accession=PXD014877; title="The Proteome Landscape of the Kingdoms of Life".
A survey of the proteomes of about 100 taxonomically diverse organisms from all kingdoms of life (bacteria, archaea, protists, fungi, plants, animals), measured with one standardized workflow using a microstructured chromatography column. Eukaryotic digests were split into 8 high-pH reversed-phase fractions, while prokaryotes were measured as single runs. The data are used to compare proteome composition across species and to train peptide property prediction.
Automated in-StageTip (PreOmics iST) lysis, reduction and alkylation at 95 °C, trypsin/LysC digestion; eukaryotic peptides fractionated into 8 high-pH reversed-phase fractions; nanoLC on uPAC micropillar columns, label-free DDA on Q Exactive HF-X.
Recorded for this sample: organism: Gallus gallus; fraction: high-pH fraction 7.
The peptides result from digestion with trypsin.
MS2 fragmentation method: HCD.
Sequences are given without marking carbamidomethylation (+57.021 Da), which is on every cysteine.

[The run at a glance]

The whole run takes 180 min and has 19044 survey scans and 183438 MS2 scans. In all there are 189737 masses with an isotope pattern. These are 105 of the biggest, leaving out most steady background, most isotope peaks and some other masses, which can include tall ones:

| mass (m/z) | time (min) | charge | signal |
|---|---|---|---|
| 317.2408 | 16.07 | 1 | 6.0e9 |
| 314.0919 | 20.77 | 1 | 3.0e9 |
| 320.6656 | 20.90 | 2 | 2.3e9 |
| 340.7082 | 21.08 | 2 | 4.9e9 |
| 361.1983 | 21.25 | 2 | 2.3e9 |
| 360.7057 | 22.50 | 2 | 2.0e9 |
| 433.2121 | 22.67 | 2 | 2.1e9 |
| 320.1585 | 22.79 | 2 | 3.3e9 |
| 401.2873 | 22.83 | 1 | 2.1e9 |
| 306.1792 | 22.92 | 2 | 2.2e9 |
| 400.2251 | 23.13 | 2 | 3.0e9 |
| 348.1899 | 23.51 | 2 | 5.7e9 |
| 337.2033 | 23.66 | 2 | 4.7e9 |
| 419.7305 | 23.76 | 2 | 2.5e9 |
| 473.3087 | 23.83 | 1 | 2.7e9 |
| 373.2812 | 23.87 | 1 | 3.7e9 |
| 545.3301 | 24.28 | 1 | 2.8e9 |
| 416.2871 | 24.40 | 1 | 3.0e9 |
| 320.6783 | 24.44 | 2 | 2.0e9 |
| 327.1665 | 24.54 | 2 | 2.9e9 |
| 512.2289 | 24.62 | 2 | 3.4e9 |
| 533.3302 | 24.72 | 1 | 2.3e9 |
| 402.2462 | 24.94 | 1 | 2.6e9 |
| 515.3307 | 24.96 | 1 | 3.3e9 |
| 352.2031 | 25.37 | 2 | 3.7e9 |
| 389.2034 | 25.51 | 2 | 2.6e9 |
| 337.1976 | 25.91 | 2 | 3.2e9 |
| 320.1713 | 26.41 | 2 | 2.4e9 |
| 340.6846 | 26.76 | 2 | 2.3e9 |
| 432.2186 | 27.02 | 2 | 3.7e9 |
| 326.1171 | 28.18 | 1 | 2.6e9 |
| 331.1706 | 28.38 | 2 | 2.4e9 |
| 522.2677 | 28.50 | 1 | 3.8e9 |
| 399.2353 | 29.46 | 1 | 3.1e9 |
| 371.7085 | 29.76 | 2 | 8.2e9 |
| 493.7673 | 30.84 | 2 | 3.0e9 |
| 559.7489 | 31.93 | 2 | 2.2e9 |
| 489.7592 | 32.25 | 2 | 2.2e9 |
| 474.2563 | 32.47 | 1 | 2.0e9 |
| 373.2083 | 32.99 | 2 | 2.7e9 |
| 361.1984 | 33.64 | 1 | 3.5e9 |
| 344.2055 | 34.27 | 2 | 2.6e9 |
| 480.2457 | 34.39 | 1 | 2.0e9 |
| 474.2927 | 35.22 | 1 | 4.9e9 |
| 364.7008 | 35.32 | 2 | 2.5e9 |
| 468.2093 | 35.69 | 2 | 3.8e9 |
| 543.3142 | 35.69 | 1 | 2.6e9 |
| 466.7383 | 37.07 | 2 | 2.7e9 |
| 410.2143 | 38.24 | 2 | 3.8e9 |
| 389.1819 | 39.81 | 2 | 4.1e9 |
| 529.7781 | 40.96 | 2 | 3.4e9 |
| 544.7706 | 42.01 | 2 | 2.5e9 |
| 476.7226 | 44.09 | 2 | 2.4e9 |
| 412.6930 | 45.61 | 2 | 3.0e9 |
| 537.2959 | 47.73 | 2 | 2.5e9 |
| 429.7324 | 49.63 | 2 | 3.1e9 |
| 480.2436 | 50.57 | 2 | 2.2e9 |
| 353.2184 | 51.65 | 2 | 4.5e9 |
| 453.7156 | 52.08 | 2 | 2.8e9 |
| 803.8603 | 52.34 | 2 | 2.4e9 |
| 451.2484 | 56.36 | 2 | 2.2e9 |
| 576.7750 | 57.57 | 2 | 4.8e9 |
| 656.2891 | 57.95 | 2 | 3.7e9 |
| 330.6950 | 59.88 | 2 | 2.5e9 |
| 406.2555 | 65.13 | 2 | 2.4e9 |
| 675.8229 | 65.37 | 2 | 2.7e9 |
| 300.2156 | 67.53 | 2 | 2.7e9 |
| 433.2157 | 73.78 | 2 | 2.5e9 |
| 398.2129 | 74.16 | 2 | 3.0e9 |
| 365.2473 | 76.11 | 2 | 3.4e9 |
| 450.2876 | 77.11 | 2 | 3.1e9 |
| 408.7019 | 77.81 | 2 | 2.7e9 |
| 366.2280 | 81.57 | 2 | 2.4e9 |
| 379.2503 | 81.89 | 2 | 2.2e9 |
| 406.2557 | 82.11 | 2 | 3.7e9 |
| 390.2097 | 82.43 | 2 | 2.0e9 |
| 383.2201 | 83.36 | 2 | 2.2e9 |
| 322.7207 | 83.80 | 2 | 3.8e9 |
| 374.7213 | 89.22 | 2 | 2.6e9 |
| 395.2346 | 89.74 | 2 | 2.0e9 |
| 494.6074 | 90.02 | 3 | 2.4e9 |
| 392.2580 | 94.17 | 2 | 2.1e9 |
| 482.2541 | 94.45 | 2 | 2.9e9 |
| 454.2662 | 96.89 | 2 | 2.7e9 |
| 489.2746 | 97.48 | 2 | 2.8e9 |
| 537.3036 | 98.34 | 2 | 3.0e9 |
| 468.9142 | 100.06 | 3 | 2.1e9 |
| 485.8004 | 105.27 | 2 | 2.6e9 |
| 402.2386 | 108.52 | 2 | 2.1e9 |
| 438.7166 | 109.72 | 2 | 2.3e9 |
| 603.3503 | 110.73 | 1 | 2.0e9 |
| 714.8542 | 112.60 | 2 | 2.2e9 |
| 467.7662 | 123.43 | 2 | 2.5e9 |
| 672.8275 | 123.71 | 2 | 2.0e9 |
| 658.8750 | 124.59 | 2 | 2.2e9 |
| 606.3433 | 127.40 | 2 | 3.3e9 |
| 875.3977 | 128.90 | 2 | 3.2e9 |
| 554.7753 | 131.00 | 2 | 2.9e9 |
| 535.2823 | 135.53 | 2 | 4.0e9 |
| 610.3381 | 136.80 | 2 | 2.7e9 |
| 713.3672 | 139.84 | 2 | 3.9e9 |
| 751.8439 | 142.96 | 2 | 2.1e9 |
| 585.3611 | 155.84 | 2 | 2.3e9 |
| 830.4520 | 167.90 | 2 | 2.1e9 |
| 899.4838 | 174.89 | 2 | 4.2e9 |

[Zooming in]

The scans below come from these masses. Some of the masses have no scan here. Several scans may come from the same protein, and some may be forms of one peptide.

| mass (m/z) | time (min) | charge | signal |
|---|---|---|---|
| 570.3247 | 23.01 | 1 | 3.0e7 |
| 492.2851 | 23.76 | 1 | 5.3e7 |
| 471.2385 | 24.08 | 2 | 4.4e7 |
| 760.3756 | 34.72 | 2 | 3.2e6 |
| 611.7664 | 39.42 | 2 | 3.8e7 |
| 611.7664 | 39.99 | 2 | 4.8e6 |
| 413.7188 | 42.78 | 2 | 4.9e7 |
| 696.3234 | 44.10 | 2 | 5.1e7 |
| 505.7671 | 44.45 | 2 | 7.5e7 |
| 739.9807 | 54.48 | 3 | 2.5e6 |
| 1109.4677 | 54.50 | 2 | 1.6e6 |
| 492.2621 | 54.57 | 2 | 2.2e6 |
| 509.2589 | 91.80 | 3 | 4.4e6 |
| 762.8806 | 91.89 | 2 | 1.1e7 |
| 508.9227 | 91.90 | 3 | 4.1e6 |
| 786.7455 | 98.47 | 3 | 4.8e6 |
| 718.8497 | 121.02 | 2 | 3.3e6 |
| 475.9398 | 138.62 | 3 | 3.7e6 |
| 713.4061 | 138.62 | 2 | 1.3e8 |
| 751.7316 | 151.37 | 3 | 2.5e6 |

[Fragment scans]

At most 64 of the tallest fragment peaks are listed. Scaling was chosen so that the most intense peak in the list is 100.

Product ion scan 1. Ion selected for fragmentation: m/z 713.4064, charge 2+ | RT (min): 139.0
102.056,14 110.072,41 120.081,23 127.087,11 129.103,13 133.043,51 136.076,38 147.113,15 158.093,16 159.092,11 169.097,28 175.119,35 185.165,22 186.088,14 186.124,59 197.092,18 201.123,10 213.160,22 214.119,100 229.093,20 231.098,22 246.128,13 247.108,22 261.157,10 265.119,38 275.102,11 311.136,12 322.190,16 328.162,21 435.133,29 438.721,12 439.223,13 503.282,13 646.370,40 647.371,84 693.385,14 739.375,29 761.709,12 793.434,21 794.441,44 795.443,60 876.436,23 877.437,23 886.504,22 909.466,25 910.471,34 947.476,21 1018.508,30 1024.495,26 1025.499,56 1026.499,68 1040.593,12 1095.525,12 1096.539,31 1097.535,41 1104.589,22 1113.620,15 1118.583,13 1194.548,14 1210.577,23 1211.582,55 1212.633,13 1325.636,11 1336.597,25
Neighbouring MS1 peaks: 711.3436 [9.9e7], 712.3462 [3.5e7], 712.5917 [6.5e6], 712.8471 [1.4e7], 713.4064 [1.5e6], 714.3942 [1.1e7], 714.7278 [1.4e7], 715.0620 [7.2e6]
Best hit: NVVNLGNLVIENK
Certainty: 99%
Other candidates: none found
Annotated peaks: b2 at 214.12 | y12-H2O 2+ at 647.37 | a2 at 186.12 | y8 at 886.50 | b2-NH3 at 197.09 | y10 at 1113.62 | y1 at 147.11 | immonium E at 102.06 | y1-H2O at 129.10 | y4 at 503.28 | y2 at 261.16

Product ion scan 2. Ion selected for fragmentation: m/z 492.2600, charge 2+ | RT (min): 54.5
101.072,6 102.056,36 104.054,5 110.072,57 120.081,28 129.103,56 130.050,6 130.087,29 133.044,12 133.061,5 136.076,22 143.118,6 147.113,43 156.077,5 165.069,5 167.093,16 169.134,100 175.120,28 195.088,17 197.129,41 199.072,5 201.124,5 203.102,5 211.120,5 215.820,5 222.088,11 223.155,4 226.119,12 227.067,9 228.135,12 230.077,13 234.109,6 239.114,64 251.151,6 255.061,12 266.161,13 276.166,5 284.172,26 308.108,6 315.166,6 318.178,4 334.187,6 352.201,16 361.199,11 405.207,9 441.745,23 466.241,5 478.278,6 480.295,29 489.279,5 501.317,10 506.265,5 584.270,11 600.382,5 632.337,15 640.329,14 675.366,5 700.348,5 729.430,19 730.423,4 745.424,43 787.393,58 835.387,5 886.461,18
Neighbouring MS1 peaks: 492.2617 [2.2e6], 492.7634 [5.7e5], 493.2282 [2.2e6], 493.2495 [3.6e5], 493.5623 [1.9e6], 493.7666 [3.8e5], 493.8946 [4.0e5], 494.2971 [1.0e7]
Best hit: PVFCPVHK
Certainty: 99%
Other candidates: none found
Annotated peaks: a2 at 169.13 | y6 at 787.39 | immonium H at 110.07 | y1-H2O at 129.10 | y1 at 147.11 | b2 at 197.13 | y4 at 480.30 | y1-NH3 at 130.09 | immonium F at 120.08 | y2 at 284.17 | y7 at 886.46 | y5 at 640.33 | y2-H2O at 266.16 | immonium C(cam) at 133.04 | PVH internal at 334.19 | FC internal at 308.11 | b6 at 700.35

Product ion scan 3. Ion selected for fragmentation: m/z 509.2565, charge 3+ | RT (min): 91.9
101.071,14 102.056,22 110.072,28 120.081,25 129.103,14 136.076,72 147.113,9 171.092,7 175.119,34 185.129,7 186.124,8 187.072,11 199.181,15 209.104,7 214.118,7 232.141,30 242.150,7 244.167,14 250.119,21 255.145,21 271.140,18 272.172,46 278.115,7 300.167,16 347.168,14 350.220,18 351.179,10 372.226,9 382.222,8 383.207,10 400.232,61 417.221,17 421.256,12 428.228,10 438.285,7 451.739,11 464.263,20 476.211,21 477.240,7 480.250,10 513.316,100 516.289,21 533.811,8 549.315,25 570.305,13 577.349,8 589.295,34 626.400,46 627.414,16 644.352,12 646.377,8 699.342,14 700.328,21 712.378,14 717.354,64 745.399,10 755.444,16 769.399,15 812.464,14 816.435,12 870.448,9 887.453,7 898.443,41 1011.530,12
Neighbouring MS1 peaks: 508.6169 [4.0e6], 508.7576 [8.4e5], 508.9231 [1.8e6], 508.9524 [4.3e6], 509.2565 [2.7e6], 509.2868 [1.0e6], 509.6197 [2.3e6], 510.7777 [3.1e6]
Best hit: NYVNFAATQVQNR via the M+1 peak
Certainty: 95%
Other candidates: none found
Annotated peaks: immonium Y at 136.08 | y1 at 175.12 | immonium F at 120.08 | y4 at 516.29 | a2 at 250.12 | y3 at 417.22 | immonium Q at 101.07 | y7 at 816.44 | y5 at 644.35 | y6 at 745.40 | y8-NH3 at 870.45 | b2 at 278.12

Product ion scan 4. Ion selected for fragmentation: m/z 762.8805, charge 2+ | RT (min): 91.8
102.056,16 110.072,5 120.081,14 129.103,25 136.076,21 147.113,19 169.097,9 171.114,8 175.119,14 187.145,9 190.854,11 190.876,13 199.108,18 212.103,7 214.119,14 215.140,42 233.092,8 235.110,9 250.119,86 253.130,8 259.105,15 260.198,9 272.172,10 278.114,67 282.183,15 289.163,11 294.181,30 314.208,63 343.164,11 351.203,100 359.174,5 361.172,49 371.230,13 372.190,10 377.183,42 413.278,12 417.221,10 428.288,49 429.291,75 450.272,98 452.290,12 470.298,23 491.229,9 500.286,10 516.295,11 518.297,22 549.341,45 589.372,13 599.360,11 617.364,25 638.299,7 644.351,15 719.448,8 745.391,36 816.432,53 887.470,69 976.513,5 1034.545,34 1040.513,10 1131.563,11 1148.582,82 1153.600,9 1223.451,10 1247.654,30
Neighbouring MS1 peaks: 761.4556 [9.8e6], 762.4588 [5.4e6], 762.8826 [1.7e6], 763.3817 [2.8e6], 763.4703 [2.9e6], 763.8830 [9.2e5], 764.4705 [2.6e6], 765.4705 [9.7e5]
Best hit: NYVNFAATQVQNR
Certainty: 99%
Other candidates: none found
Annotated peaks: a2 at 250.12 | y10 at 1148.58 | y8 at 887.47 | b2 at 278.11 | y7 at 816.43 | b3 at 377.18 | y6 at 745.39 | y9 at 1034.55 | y11 at 1247.65 | immonium Y at 136.08 | y5 at 644.35 | y1 at 175.12 | immonium F at 120.08 | y2 at 289.16 | y4 at 516.30 | y10-NH3 at 1131.56 | AATQ internal at 372.19 | y3 at 417.22 | b4 at 491.23 | b5 at 638.30 | b3-H2O at 359.17

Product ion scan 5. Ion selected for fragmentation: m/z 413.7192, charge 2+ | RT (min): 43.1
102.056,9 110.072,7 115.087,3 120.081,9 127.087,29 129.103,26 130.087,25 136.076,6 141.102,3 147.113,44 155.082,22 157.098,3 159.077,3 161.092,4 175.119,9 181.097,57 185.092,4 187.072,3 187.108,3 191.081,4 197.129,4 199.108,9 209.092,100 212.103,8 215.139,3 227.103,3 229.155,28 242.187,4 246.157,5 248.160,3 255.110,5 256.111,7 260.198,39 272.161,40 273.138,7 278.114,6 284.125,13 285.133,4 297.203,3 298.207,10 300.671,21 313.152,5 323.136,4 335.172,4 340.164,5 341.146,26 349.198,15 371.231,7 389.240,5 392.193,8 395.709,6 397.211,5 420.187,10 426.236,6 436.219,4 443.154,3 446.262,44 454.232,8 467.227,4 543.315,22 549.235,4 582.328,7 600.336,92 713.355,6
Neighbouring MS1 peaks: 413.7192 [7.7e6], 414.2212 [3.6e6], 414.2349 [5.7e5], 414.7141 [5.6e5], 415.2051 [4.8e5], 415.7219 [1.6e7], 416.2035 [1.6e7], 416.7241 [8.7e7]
Best hit: EPGPGELK
Certainty: 98%
Other candidates: none found
Annotated peaks: b2-H2O at 209.09 | y6 at 600.34 | y4 at 446.26 | y1 at 147.11 | y5 2+ at 272.16 | y2 at 260.20 | PG-CO internal at 127.09 | y1-H2O at 129.10 | GPGE internal at 341.15 | y1-NH3 at 130.09 | PG internal at 155.08 | y5 at 543.32 | y6 2+ at 300.67 | y7 2+ at 349.20 | b3 at 284.13 | b5-H2O at 420.19 | a2 at 199.11 | a1 at 102.06 | GPG internal at 212.10 | y6-H2O at 582.33 | y3-H2O at 371.23 | y3 at 389.24 | PGEL internal at 397.21 | y2-H2O at 242.19 | b6-H2O at 549.24 | GE internal at 187.07 | b2 at 227.10 | GE-CO internal at 159.08

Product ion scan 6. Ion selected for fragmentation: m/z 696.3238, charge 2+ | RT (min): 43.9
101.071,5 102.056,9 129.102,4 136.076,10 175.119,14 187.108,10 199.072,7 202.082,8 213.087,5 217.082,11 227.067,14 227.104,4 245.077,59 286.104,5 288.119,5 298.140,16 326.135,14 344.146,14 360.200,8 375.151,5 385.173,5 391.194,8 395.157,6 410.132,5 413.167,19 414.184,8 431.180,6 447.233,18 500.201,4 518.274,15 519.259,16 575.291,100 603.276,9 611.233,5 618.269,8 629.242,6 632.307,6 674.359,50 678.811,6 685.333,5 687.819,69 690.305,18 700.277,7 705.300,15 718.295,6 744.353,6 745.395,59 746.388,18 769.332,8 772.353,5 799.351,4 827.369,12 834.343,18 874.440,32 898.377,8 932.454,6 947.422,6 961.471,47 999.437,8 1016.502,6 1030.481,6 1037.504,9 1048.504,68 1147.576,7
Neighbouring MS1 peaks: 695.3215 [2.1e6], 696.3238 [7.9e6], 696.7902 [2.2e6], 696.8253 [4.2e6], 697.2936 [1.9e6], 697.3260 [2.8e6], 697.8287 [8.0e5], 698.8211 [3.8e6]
Best hit: EDVSSEAVGASGQR
Certainty: 99%
Other candidates: none found
Annotated peaks: y6 at 575.29 | y11 at 1048.50 | y8 at 745.40 | b2 at 245.08 | y7 at 674.36 | y10 at 961.47 | y9 at 874.44 | b4-H2O at 413.17 | y4 at 447.23 | y5 at 518.27 | b2-H2O at 227.07 | b3 at 344.15 | b3-H2O at 326.14 | y1 at 175.12 | a2 at 217.08 | VS internal at 187.11 | a1 at 102.06 | y3 at 360.20 | b7-H2O at 700.28 | y12 at 1147.58 | b7 at 718.30 | b6-H2O at 629.24 | b4 at 431.18 | immonium Q at 101.07 | SEA internal at 288.12 | SSEA internal at 375.15 | b8-H2O at 799.35 | b5-H2O at 500.20

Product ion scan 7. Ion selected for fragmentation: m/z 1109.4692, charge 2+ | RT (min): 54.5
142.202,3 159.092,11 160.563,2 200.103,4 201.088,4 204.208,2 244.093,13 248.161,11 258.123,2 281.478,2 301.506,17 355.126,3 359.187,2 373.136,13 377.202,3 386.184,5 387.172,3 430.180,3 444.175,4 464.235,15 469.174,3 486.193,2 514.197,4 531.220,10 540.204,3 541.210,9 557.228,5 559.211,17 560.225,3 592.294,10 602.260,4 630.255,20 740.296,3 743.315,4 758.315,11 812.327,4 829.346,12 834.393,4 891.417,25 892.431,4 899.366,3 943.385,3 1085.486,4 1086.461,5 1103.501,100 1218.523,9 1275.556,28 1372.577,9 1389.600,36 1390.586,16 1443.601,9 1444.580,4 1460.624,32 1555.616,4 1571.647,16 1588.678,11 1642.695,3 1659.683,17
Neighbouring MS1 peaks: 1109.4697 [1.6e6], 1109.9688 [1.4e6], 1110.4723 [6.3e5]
Best hit: GDAEWAQANGDPDGNQQSETK
Certainty: 99%
Other candidates: none found
Annotated peaks: y10 at 1103.50 | y13 at 1389.60 | y14 at 1460.62 | y12 at 1275.56 | y8 at 891.42 | b6 at 630.26 | b5 at 559.21 | y15-NH3 at 1571.65 | y4 at 464.24 | b4 at 373.14 | b3 at 244.09 | b8 at 829.35 | b7 at 758.32 | y15 at 1588.68 | immonium W at 159.09 | y2 at 248.16 | y5 at 592.29 | a5 at 531.22 | y11 at 1218.52 | y14-NH3 at 1443.60 | b5-H2O at 541.21 | y13-NH3 at 1372.58 | WAQ internal at 386.18 | y10-NH3 at 1086.46 | y7 at 834.39 | a6 at 602.26 | AE internal at 201.09 | AQ internal at 200.10 | b8-NH3 at 812.33 | y10-H2O at 1085.49 | b9 at 943.39 | b7-H2O at 740.30 | y16-NH3 at 1642.70 | b4-H2O at 355.13 | y3 at 377.20 | y3-H2O at 359.19 | WA internal at 258.12

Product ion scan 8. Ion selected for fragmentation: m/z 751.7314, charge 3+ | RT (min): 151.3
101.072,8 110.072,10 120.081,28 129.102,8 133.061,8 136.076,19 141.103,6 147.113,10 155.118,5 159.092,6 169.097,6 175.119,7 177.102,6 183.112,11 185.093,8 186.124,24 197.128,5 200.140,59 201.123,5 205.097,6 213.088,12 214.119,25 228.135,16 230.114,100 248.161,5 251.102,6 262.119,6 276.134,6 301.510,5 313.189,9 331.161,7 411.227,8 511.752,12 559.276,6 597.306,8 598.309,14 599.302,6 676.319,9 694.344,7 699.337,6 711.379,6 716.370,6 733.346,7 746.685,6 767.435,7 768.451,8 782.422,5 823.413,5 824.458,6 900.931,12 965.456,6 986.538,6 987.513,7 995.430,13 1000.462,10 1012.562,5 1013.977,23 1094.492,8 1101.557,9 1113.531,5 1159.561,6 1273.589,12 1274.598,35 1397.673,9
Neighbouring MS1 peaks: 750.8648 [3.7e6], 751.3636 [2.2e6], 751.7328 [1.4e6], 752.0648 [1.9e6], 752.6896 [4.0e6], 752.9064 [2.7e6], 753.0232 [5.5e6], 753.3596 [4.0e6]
Best hit: NVVNLGNLVIENKPAPSYTPN
Certainty: 90%
Other candidates: none found
Annotated peaks: y2 at 230.11 | b2 at 214.12 | a2 at 186.12 | immonium Y at 136.08 | y2-NH3 at 213.09 | b3 at 313.19 | y1 at 133.06 | y3 at 331.16 | b7 at 711.38 | b8 at 824.46

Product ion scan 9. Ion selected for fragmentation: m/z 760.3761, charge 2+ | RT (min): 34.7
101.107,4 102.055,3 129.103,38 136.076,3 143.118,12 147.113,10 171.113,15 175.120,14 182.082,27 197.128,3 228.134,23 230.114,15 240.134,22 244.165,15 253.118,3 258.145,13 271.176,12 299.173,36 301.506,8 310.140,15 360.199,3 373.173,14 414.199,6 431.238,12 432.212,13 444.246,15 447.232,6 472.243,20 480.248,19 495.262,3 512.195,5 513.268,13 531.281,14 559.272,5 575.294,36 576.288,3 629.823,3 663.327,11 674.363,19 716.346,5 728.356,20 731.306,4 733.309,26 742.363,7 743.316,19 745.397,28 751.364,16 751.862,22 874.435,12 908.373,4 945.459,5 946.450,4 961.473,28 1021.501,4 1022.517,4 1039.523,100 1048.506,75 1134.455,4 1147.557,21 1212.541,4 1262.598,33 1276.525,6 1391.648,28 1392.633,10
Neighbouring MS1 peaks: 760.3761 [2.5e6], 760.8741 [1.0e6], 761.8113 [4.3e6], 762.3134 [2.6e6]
Compared with scan 6, this peptide measures about 128.10 Da heavier. Shared peaks include that scan's y4, y6, y7, y8, y9, y10, y11 and y12. Shifted by that mass: scan 6's b2 to 373.17 (b3 here), b3 to 472.24 (b4 here), b4 to 559.27 (b5 here).
Best hit: KEDVSSEAVGASGQR
Certainty: 90%
Other candidates: none found
Annotated peaks: y11 at 1048.51 | y6 at 575.29 | AVGA internal at 299.17 | y13 at 1262.60 | y14 at 1391.65 | y10 at 961.47 | y8 at 745.40 | AVG internal at 228.13 | prec-NH3 2+ at 751.86 | b2-H2O at 240.13 | y12 at 1147.56 | b4 at 472.24 | y7 at 674.36 | prec-H2O 2+ at 751.36 | a4 at 444.25 | AV internal at 171.11 | a5 at 531.28 | b3 at 373.17 | y1 at 175.12 | b2 at 258.15 | y9 at 874.44 | AV-CO internal at 143.12 | y4 at 447.23 | b9 at 945.46 | b5 at 559.27 | a1 at 101.11 | y3 at 360.20 | immonium E at 102.06

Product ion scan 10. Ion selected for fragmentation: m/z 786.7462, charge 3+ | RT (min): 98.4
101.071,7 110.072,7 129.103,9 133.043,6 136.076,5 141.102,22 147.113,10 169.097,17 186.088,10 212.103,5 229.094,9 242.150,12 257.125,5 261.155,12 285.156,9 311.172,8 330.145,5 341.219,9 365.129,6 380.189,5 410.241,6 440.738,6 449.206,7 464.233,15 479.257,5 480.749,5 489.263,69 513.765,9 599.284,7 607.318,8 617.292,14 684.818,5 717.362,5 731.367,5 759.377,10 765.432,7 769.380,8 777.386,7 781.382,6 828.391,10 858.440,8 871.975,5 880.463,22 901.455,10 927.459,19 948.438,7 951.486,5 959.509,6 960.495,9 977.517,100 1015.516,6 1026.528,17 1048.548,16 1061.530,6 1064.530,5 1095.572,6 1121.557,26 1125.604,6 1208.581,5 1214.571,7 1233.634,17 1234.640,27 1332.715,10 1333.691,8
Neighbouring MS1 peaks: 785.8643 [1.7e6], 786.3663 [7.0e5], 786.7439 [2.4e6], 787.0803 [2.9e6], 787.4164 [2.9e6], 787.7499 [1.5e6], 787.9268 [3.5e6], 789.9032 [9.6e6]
Best hit: PAPSYTPNVVVGQAPPGTNHINK
Certainty: 99%
Other candidates: none found
Annotated peaks: y9 at 977.52 | y9 2+ at 489.26 | a2 at 141.10 | y8 at 880.46 | b9 at 927.46 | b2 at 169.10 | b10 at 1026.53 | y12 at 1233.63 | y10 at 1048.55 | b6 at 617.29 | y2 at 261.16 | b8 at 828.39 | y13 at 1332.72 | y1 at 147.11 | GQ internal at 186.09 | VGQ internal at 285.16 | y9-NH3 at 960.50 | y1-H2O at 129.10 | PNV internal at 311.17 | immonium Q at 101.07 | b6-H2O at 599.28 | immonium H at 110.07 | PSYT internal at 449.21 | y9-H2O at 959.51 | PNVV internal at 410.24 | y21 2+ at 1095.57 | b11 at 1125.60 | y8 2+ at 440.74 | GQA internal at 257.13 | PN internal at 212.10 | y9-NH3 2+ at 480.75 | immonium Y at 136.08

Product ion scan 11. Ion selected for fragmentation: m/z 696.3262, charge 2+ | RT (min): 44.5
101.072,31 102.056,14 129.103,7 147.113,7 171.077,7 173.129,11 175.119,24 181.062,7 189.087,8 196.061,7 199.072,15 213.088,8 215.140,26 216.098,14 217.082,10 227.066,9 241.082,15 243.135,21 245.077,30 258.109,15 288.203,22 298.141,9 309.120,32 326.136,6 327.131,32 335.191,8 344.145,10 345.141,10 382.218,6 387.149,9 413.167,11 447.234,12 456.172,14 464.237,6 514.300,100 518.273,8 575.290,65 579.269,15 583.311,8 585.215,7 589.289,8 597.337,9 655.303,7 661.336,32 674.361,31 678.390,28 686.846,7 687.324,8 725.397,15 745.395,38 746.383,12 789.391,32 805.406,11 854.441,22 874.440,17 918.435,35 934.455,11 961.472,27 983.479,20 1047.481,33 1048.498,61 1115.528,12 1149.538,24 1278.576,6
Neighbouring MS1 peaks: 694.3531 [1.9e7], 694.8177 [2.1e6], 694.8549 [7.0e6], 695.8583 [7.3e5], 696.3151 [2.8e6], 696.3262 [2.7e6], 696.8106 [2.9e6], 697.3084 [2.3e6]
The same precursor as scan 6. Shared peaks include that scan's y4, y5, y6, y7, y8, y9, y10 and y11.
Best hit: EDVSSEAVGASGQR
Certainty: 99%
Other candidates: none found
Annotated peaks: y6 at 575.29 | y11 at 1048.50 | y8 at 745.40 | y7 at 674.36 | immonium Q at 101.07 | b2 at 245.08 | y10 at 961.47 | y1 at 175.12 | y9 at 874.44 | a1 at 102.06 | GAS internal at 216.10 | y4 at 447.23 | b4-H2O at 413.17 | b3 at 344.15 | a2 at 217.08 | b2-H2O at 227.07 | prec-H2O 2+ at 687.32 | y5 at 518.27 | b3-H2O at 326.14

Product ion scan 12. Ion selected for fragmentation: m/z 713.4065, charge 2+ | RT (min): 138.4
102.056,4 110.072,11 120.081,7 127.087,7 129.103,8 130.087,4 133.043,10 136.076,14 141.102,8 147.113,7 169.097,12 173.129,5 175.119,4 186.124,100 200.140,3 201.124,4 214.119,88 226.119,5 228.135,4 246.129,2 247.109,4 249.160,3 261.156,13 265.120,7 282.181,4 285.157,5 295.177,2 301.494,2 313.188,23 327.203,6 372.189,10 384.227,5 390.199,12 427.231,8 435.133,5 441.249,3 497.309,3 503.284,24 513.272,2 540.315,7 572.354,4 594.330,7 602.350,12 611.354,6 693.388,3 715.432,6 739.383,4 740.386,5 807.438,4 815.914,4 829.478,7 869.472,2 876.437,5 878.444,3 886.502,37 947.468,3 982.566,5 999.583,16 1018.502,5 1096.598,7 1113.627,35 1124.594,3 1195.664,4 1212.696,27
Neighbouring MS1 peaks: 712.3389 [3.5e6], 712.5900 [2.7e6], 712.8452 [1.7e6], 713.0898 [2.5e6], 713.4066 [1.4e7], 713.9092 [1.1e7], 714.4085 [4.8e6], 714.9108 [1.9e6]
Same precursor as scan 1. Shared peaks include that scan's b2, y1, y2, y4, y8 and y10.
Best hit: NVVNLGNLVIENK
Certainty: 99%
Other candidates: none found
Annotated peaks: a2 at 186.12 | b2 at 214.12 | y8 at 886.50 | y10 at 1113.63 | y11 at 1212.70 | y4 at 503.28 | b3 at 313.19 | y9 at 999.58 | y2 at 261.16 | y3 at 390.20 | y5 at 602.35 | y3-H2O at 372.19 | b4 at 427.23 | y1-H2O at 129.10 | b5 at 540.32 | y1 at 147.11 | y7 at 829.48 | y10-NH3 at 1096.60 | y6 at 715.43 | VNL internal at 327.20 | y9-NH3 at 982.57 | NLG internal at 285.16 | VNLG internal at 384.23 | y11-NH3 at 1195.66 | immonium E at 102.06 | NL internal at 228.14 | b8-NH3 at 807.44 | y1-NH3 at 130.09 | NL-CO internal at 200.14 | y8-NH3 at 869.47 | b3-H2O at 295.18

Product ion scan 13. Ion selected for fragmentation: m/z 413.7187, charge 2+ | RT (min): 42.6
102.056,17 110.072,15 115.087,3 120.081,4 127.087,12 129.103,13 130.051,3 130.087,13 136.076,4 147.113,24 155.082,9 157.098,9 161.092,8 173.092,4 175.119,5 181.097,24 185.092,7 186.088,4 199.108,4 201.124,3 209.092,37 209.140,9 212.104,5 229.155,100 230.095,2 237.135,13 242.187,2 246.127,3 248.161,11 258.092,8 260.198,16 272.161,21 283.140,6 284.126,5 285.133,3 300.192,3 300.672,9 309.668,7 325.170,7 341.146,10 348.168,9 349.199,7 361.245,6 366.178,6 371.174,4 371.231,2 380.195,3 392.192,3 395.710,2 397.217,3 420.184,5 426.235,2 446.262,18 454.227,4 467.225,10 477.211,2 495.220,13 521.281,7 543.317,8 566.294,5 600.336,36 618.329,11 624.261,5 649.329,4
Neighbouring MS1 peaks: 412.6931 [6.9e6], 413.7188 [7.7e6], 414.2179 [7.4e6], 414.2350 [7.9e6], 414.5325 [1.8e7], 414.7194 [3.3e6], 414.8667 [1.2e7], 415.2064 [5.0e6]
The same precursor as scan 5. Shared peaks include scan 5's y1, y2, y4, y5, y5 2+, y6, y6 2+ and y7 2+.
Best hit: EPGPGELK
Certainty: 90%
Other candidates: none found
Annotated peaks: b2-H2O at 209.09 | y6 at 600.34 | y1 at 147.11 | y5 2+ at 272.16 | y4 at 446.26 | a1 at 102.06 | y2 at 260.20 | y1-NH3 at 130.09 | y1-H2O at 129.10 | GPGE internal at 341.15 | y6 2+ at 300.67 | y5 at 543.32 | y7 2+ at 349.20 | b3 at 284.13 | GPG internal at 212.10 | b5-H2O at 420.18 | a2 at 199.11 | y2-H2O at 242.19 | y3-H2O at 371.23

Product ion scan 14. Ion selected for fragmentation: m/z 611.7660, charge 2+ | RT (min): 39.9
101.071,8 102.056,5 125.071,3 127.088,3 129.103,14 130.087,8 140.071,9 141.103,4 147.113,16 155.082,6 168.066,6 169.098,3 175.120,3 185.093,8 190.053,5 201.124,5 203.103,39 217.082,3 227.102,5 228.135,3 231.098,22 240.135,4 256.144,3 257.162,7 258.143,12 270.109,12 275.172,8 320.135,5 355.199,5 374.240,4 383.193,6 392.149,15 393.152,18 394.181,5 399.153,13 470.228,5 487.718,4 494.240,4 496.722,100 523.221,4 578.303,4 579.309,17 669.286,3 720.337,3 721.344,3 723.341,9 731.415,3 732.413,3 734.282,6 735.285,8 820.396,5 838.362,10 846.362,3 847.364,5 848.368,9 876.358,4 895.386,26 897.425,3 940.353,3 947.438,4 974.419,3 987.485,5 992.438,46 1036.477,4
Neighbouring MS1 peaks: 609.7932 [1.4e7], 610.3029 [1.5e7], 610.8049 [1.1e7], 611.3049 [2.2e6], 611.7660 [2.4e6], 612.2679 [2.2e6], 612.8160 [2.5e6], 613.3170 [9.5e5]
Best hit: TEPGDLSESCK
Certainty: 99%
Other candidates: none found
Annotated peaks: y9 2+ at 496.72 | y9 at 992.44 | a2 at 203.10 | y8 at 895.39 | b2 at 231.10 | y1 at 147.11 | y1-H2O at 129.10 | EPGD internal at 399.15 | PGD internal at 270.11 | y7 at 838.36 | y6 at 723.34 | y1-NH3 at 130.09 | PGDL internal at 383.19 | PG internal at 155.08 | EP internal at 227.10 | y3 at 394.18 | immonium E at 102.06 | LS internal at 201.12 | PGDLS internal at 470.23 | y4 at 523.22 | y9-H2O 2+ at 487.72 | SE internal at 217.08 | PG-CO internal at 127.09 | y9-H2O at 974.42

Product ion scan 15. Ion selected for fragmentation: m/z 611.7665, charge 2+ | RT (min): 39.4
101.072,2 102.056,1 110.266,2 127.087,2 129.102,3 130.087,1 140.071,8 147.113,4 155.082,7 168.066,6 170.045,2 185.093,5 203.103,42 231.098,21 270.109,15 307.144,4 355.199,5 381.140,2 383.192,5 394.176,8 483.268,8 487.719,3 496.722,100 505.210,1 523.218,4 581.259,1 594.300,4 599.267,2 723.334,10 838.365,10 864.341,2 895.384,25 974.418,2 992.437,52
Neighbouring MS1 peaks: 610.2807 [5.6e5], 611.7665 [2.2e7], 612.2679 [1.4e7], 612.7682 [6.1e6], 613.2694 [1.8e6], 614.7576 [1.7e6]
The same precursor as scan 14. Shared peaks include scan 14's y1, y3, y4, y6, y7, y8, y9 and y9 2+.
Best hit: TEPGDLSESCK
Certainty: 99%
Other candidates: none found
Annotated peaks: y9 2+ at 496.72 | y9 at 992.44 | a2 at 203.10 | y8 at 895.38 | b2 at 231.10 | PGD internal at 270.11 | y6 at 723.33 | y7 at 838.37 | y3 at 394.18 | PG internal at 155.08 | PGDL internal at 383.19 | y2 at 307.14 | y1 at 147.11 | y4 at 523.22 | y9-H2O 2+ at 487.72 | y1-H2O at 129.10 | y9-H2O at 974.42 | PG-CO internal at 127.09 | PGDLSE internal at 599.27 | y4-H2O at 505.21 | immonium E at 102.06 | y1-NH3 at 130.09

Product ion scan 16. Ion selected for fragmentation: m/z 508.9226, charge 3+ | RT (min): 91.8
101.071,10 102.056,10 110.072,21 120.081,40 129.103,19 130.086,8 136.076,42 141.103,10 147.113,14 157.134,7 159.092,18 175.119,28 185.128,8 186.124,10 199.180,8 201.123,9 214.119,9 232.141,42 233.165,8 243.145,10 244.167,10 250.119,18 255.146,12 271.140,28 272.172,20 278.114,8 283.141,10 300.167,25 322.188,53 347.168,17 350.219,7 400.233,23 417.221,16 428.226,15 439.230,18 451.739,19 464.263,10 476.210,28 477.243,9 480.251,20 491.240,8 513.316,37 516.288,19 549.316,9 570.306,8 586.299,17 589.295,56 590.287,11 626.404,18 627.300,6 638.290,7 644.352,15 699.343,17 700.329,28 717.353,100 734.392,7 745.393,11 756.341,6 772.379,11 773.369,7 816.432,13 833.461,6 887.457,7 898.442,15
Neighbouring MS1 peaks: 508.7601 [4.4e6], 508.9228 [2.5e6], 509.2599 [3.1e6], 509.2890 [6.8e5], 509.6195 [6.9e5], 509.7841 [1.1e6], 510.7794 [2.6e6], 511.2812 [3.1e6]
The same neutral mass as scan 4, in a different charge state and at about the same time. The peaks in common include that scan's b2, b5, y1, y3, y4, y5, y6 and y7.
Best hit: NYVNFAATQVQNR
Certainty: 99%
Other candidates: none found
Annotated peaks: immonium Y at 136.08 | immonium F at 120.08 | y1 at 175.12 | y4 at 516.29 | a2 at 250.12 | y3 at 417.22 | y5 at 644.35 | y7 at 816.43 | y6 at 745.39 | immonium Q at 101.07 | b2 at 278.11 | b5 at 638.29
Further peaks fit a co-eluting peptide: VLHAQYGELIQPR, charge 3, m/z 508.62; its peaks: y2 at 272.17 | b3 at 350.22 | y3 at 400.23 | y4 at 513.32 | b5 at 549.32 | b8 at 898.44

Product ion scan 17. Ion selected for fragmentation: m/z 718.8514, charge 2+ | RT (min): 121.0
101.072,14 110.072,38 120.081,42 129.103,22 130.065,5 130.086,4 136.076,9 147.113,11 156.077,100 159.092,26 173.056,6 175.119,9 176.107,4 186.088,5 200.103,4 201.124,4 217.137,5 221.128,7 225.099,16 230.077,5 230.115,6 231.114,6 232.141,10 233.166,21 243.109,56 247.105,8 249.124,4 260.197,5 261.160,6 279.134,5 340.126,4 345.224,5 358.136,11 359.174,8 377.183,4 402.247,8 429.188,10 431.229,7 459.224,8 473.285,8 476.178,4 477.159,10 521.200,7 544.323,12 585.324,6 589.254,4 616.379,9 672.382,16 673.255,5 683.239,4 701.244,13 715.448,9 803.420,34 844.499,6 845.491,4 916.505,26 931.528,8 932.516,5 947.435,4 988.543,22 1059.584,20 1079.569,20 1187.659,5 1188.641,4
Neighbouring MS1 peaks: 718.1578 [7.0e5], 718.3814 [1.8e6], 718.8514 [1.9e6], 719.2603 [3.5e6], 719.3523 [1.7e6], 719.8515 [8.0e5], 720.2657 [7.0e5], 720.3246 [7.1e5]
Best hit: DGGQYLMQAAGLGR
Certainty: 99%
Other candidates: none found
Annotated peaks: GGQ internal at 243.11 | y8 at 803.42 | y9 at 916.51 | y10 at 1079.57 | y7 at 672.38 | immonium Q at 101.07 | y6 at 544.32 | b4 at 358.14 | y2 at 232.14 | y1 at 175.12 | immonium Y at 136.08 | y4 at 402.25 | y5 at 473.29 | b5 at 521.20 | b2 at 173.06 | b3 at 230.08 | y3 at 345.22 | AAG internal at 200.10 | b4-H2O at 340.13

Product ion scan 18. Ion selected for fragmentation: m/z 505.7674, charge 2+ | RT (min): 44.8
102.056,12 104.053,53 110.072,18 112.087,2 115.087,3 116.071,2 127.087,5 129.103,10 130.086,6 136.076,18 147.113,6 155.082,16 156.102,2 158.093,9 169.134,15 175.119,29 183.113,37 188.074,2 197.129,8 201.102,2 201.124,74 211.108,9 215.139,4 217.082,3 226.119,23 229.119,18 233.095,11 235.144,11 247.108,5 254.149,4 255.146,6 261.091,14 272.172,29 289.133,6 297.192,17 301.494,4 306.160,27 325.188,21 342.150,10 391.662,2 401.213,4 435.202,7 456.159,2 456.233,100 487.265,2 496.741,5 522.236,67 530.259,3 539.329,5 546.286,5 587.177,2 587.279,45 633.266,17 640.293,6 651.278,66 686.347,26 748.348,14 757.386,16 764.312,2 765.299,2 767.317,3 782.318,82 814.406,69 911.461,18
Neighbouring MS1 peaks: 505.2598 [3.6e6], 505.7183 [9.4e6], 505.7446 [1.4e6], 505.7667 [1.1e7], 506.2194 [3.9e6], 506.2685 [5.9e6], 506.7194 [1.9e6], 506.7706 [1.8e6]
Best hit: VPGAVGEEPR
Certainty: 99%
Other candidates: none found
Annotated peaks: y9 2+ at 456.23 | y8 at 814.41 | y5 at 587.28 | y1 at 175.12 | y2 at 272.17 | y6 at 686.35 | PGA internal at 226.12 | b4 at 325.19 | y9 at 911.46 | a4 at 297.19 | y7 at 757.39 | a2 at 169.13 | immonium E at 102.06 | y1-NH3 at 158.09 | b2 at 197.13 | y2-NH3 at 255.15 | y3 at 401.21 | b3 at 254.15 | y4 at 530.26 | immonium R-NH3 at 112.09

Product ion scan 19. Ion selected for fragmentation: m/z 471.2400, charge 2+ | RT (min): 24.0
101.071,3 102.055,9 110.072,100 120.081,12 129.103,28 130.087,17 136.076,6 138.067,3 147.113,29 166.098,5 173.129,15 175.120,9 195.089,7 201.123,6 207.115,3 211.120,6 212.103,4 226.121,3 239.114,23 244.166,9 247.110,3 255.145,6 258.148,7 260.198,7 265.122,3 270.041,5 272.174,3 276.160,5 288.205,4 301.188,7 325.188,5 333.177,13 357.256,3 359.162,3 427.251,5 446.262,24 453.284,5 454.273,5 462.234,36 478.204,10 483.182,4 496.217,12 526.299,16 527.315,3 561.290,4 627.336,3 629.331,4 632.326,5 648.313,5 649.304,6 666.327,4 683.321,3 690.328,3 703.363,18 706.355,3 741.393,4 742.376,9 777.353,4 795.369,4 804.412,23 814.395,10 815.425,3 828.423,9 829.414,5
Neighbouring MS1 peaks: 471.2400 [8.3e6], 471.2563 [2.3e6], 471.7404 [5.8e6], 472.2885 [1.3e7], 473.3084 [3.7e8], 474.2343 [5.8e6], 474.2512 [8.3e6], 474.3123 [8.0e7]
Best hit: HTAADLGEK
Certainty: 99%
Other candidates: none found
Annotated peaks: immonium H at 110.07 | prec-H2O 2+ at 462.23 | y1 at 147.11 | y1-H2O at 129.10 | y4 at 446.26 | b2 at 239.11 | y8 at 804.41 | y7 at 703.36 | y1-NH3 at 130.09 | y3 at 333.18 | b5 at 496.22 | b5-H2O at 478.20 | immonium E at 102.06 | y2-H2O at 258.15 | a2 at 211.12 | b7-H2O at 648.31 | y6 at 632.33 | b7 at 666.33 | b8-H2O at 777.35 | b8 at 795.37 | y5 at 561.29

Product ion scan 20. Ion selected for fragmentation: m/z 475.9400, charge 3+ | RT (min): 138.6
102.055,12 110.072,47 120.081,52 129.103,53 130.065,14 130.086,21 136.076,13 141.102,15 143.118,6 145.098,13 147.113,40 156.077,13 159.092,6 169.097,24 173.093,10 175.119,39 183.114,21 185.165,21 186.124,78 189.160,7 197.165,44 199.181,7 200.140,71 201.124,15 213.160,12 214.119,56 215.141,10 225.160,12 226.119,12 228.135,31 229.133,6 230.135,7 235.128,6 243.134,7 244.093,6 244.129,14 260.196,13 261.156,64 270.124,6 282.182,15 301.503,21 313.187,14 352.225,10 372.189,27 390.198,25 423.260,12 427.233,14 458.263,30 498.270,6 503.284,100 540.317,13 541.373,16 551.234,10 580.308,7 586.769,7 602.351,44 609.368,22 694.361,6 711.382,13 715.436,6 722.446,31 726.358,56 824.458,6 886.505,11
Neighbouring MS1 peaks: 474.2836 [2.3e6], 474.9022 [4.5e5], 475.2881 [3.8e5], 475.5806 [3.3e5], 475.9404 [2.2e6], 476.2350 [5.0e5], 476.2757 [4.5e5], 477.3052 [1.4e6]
Same neutral mass as scan 1, in a different charge state and at about the same time. The peaks in common include scan 1's b2, y1, y2, y4 and y8.
Best hit: NVVNLGNLVIENK
Certainty: 99%
Other candidates: none found
Annotated peaks: y4 at 503.28 | a2 at 186.12 | y2 at 261.16 | b2 at 214.12 | y1-H2O at 129.10 | y5 at 602.35 | y1 at 147.11 | y3-H2O at 372.19 | y3 at 390.20 | y1-NH3 at 130.09 | b4 at 427.23 | y2-NH3 at 244.13 | b3 at 313.19 | b5 at 540.32 | b7 at 711.38 | immonium E at 102.06 | y8 at 886.51 | b6-NH3 at 580.31 | y6 at 715.44 | b8 at 824.46

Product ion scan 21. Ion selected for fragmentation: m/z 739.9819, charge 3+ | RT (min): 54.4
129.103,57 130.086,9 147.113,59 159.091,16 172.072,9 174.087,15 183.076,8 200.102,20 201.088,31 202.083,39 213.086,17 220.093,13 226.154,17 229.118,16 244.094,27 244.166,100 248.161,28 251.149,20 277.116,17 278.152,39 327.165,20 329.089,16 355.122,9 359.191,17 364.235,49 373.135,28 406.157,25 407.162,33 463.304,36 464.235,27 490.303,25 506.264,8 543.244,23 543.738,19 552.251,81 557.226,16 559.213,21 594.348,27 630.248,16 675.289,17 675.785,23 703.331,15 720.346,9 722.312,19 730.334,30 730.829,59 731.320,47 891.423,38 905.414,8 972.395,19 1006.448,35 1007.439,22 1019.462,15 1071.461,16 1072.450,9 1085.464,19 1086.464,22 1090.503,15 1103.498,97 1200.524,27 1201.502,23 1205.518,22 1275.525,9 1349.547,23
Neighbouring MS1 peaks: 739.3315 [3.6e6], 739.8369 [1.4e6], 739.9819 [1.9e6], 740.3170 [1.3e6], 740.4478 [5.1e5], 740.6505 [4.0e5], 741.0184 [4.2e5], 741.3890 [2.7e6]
The same neutral mass as scan 7, at another charge and at about the same time. The peaks in common include scan 7's b3, b4, b5, b6, y2, y4, y8 and y10.
Best hit: GDAEWAQANGDPDGNQQSETK
Certainty: 99%
Other candidates: none found
Annotated peaks: y10 at 1103.50 | y10 2+ at 552.25 | y1 at 147.11 | y14 2+ at 730.83 | y1-H2O at 129.10 | y8 at 891.42 | y9 at 1006.45 | AE internal at 201.09 | b4 at 373.14 | y2 at 248.16 | y4 at 464.24 | b3 at 244.09 | y11-H2O at 1200.52 | y10-H2O 2+ at 543.24 | y11-NH3 at 1201.50 | y10-NH3 at 1086.46 | b5 at 559.21 | AQ internal at 200.10 | y10-NH3 2+ at 543.74 | y14-NH3 2+ at 722.31 | y3-H2O at 359.19 | DP internal at 213.09 | immonium W at 159.09 | b6 at 630.25 | y6-NH3 at 703.33 | y1-NH3 at 130.09 | y6 at 720.35 | NG internal at 172.07 | y20-NH3 2+ at 1072.45 | b4-H2O at 355.12 | y12 at 1275.53 | AE-H2O internal at 183.08

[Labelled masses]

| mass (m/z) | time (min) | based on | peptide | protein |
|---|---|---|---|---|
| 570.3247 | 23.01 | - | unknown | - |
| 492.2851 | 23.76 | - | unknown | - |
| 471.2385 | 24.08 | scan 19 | HTAADLGEK | SLC12A2 |
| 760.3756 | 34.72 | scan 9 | KEDVSSEAVGASGQR | TRIM33 |
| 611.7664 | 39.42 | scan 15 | TEPGDLSESCK | TRIM33 |
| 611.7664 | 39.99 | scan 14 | TEPGDLSESCK | TRIM33 |
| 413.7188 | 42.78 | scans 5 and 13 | EPGPGELK | SLC12A2 |
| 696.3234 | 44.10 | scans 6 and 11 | EDVSSEAVGASGQR | TRIM33 |
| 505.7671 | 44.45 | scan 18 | VPGAVGEEPR | SLC12A2 |
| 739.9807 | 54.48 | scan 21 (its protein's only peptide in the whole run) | GDAEWAQANGDPDGNQQSETK | TIPIN (rests on one peptide) |
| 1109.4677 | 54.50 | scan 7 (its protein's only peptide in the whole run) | GDAEWAQANGDPDGNQQSETK | TIPIN (rests on one peptide) |
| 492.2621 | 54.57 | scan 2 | PVFCPVHK | TRIM33 |
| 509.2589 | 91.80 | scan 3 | NYVNFAATQVQNR via the M+1 peak | TRIM33 |
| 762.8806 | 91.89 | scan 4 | NYVNFAATQVQNR | TRIM33 |
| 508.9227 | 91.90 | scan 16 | NYVNFAATQVQNR | TRIM33 |
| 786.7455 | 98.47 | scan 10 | PAPSYTPNVVVGQAPPGTNHINK | TRIM33 |
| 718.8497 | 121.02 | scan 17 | DGGQYLMQAAGLGR | SLC12A2 |
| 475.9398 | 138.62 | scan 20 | NVVNLGNLVIENK | TRIM33 |
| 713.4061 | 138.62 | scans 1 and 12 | NVVNLGNLVIENK | TRIM33 |
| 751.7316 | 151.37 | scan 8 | NVVNLGNLVIENKPAPSYTPN | TRIM33 |

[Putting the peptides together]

- Scans 1, 2, 3, 4, 6, 8, 9, 10, 11, 12, 14, 15, 16 and 20: 8 peptides of E3 ubiquitin-protein ligase TRIM33 (TRIM33, A0A8V1A305). These scans cover residues 234-256, 311-323, 445-480 and 806-816 of its 1075 residues.
- Scans 5, 13, 17, 18 and 19: 4 peptides of Solute carrier family 12 member 2 (SLC12A2, F1NR57). These scans cover residues 11-28, 163-171 and 798-811 of its 1150 residues.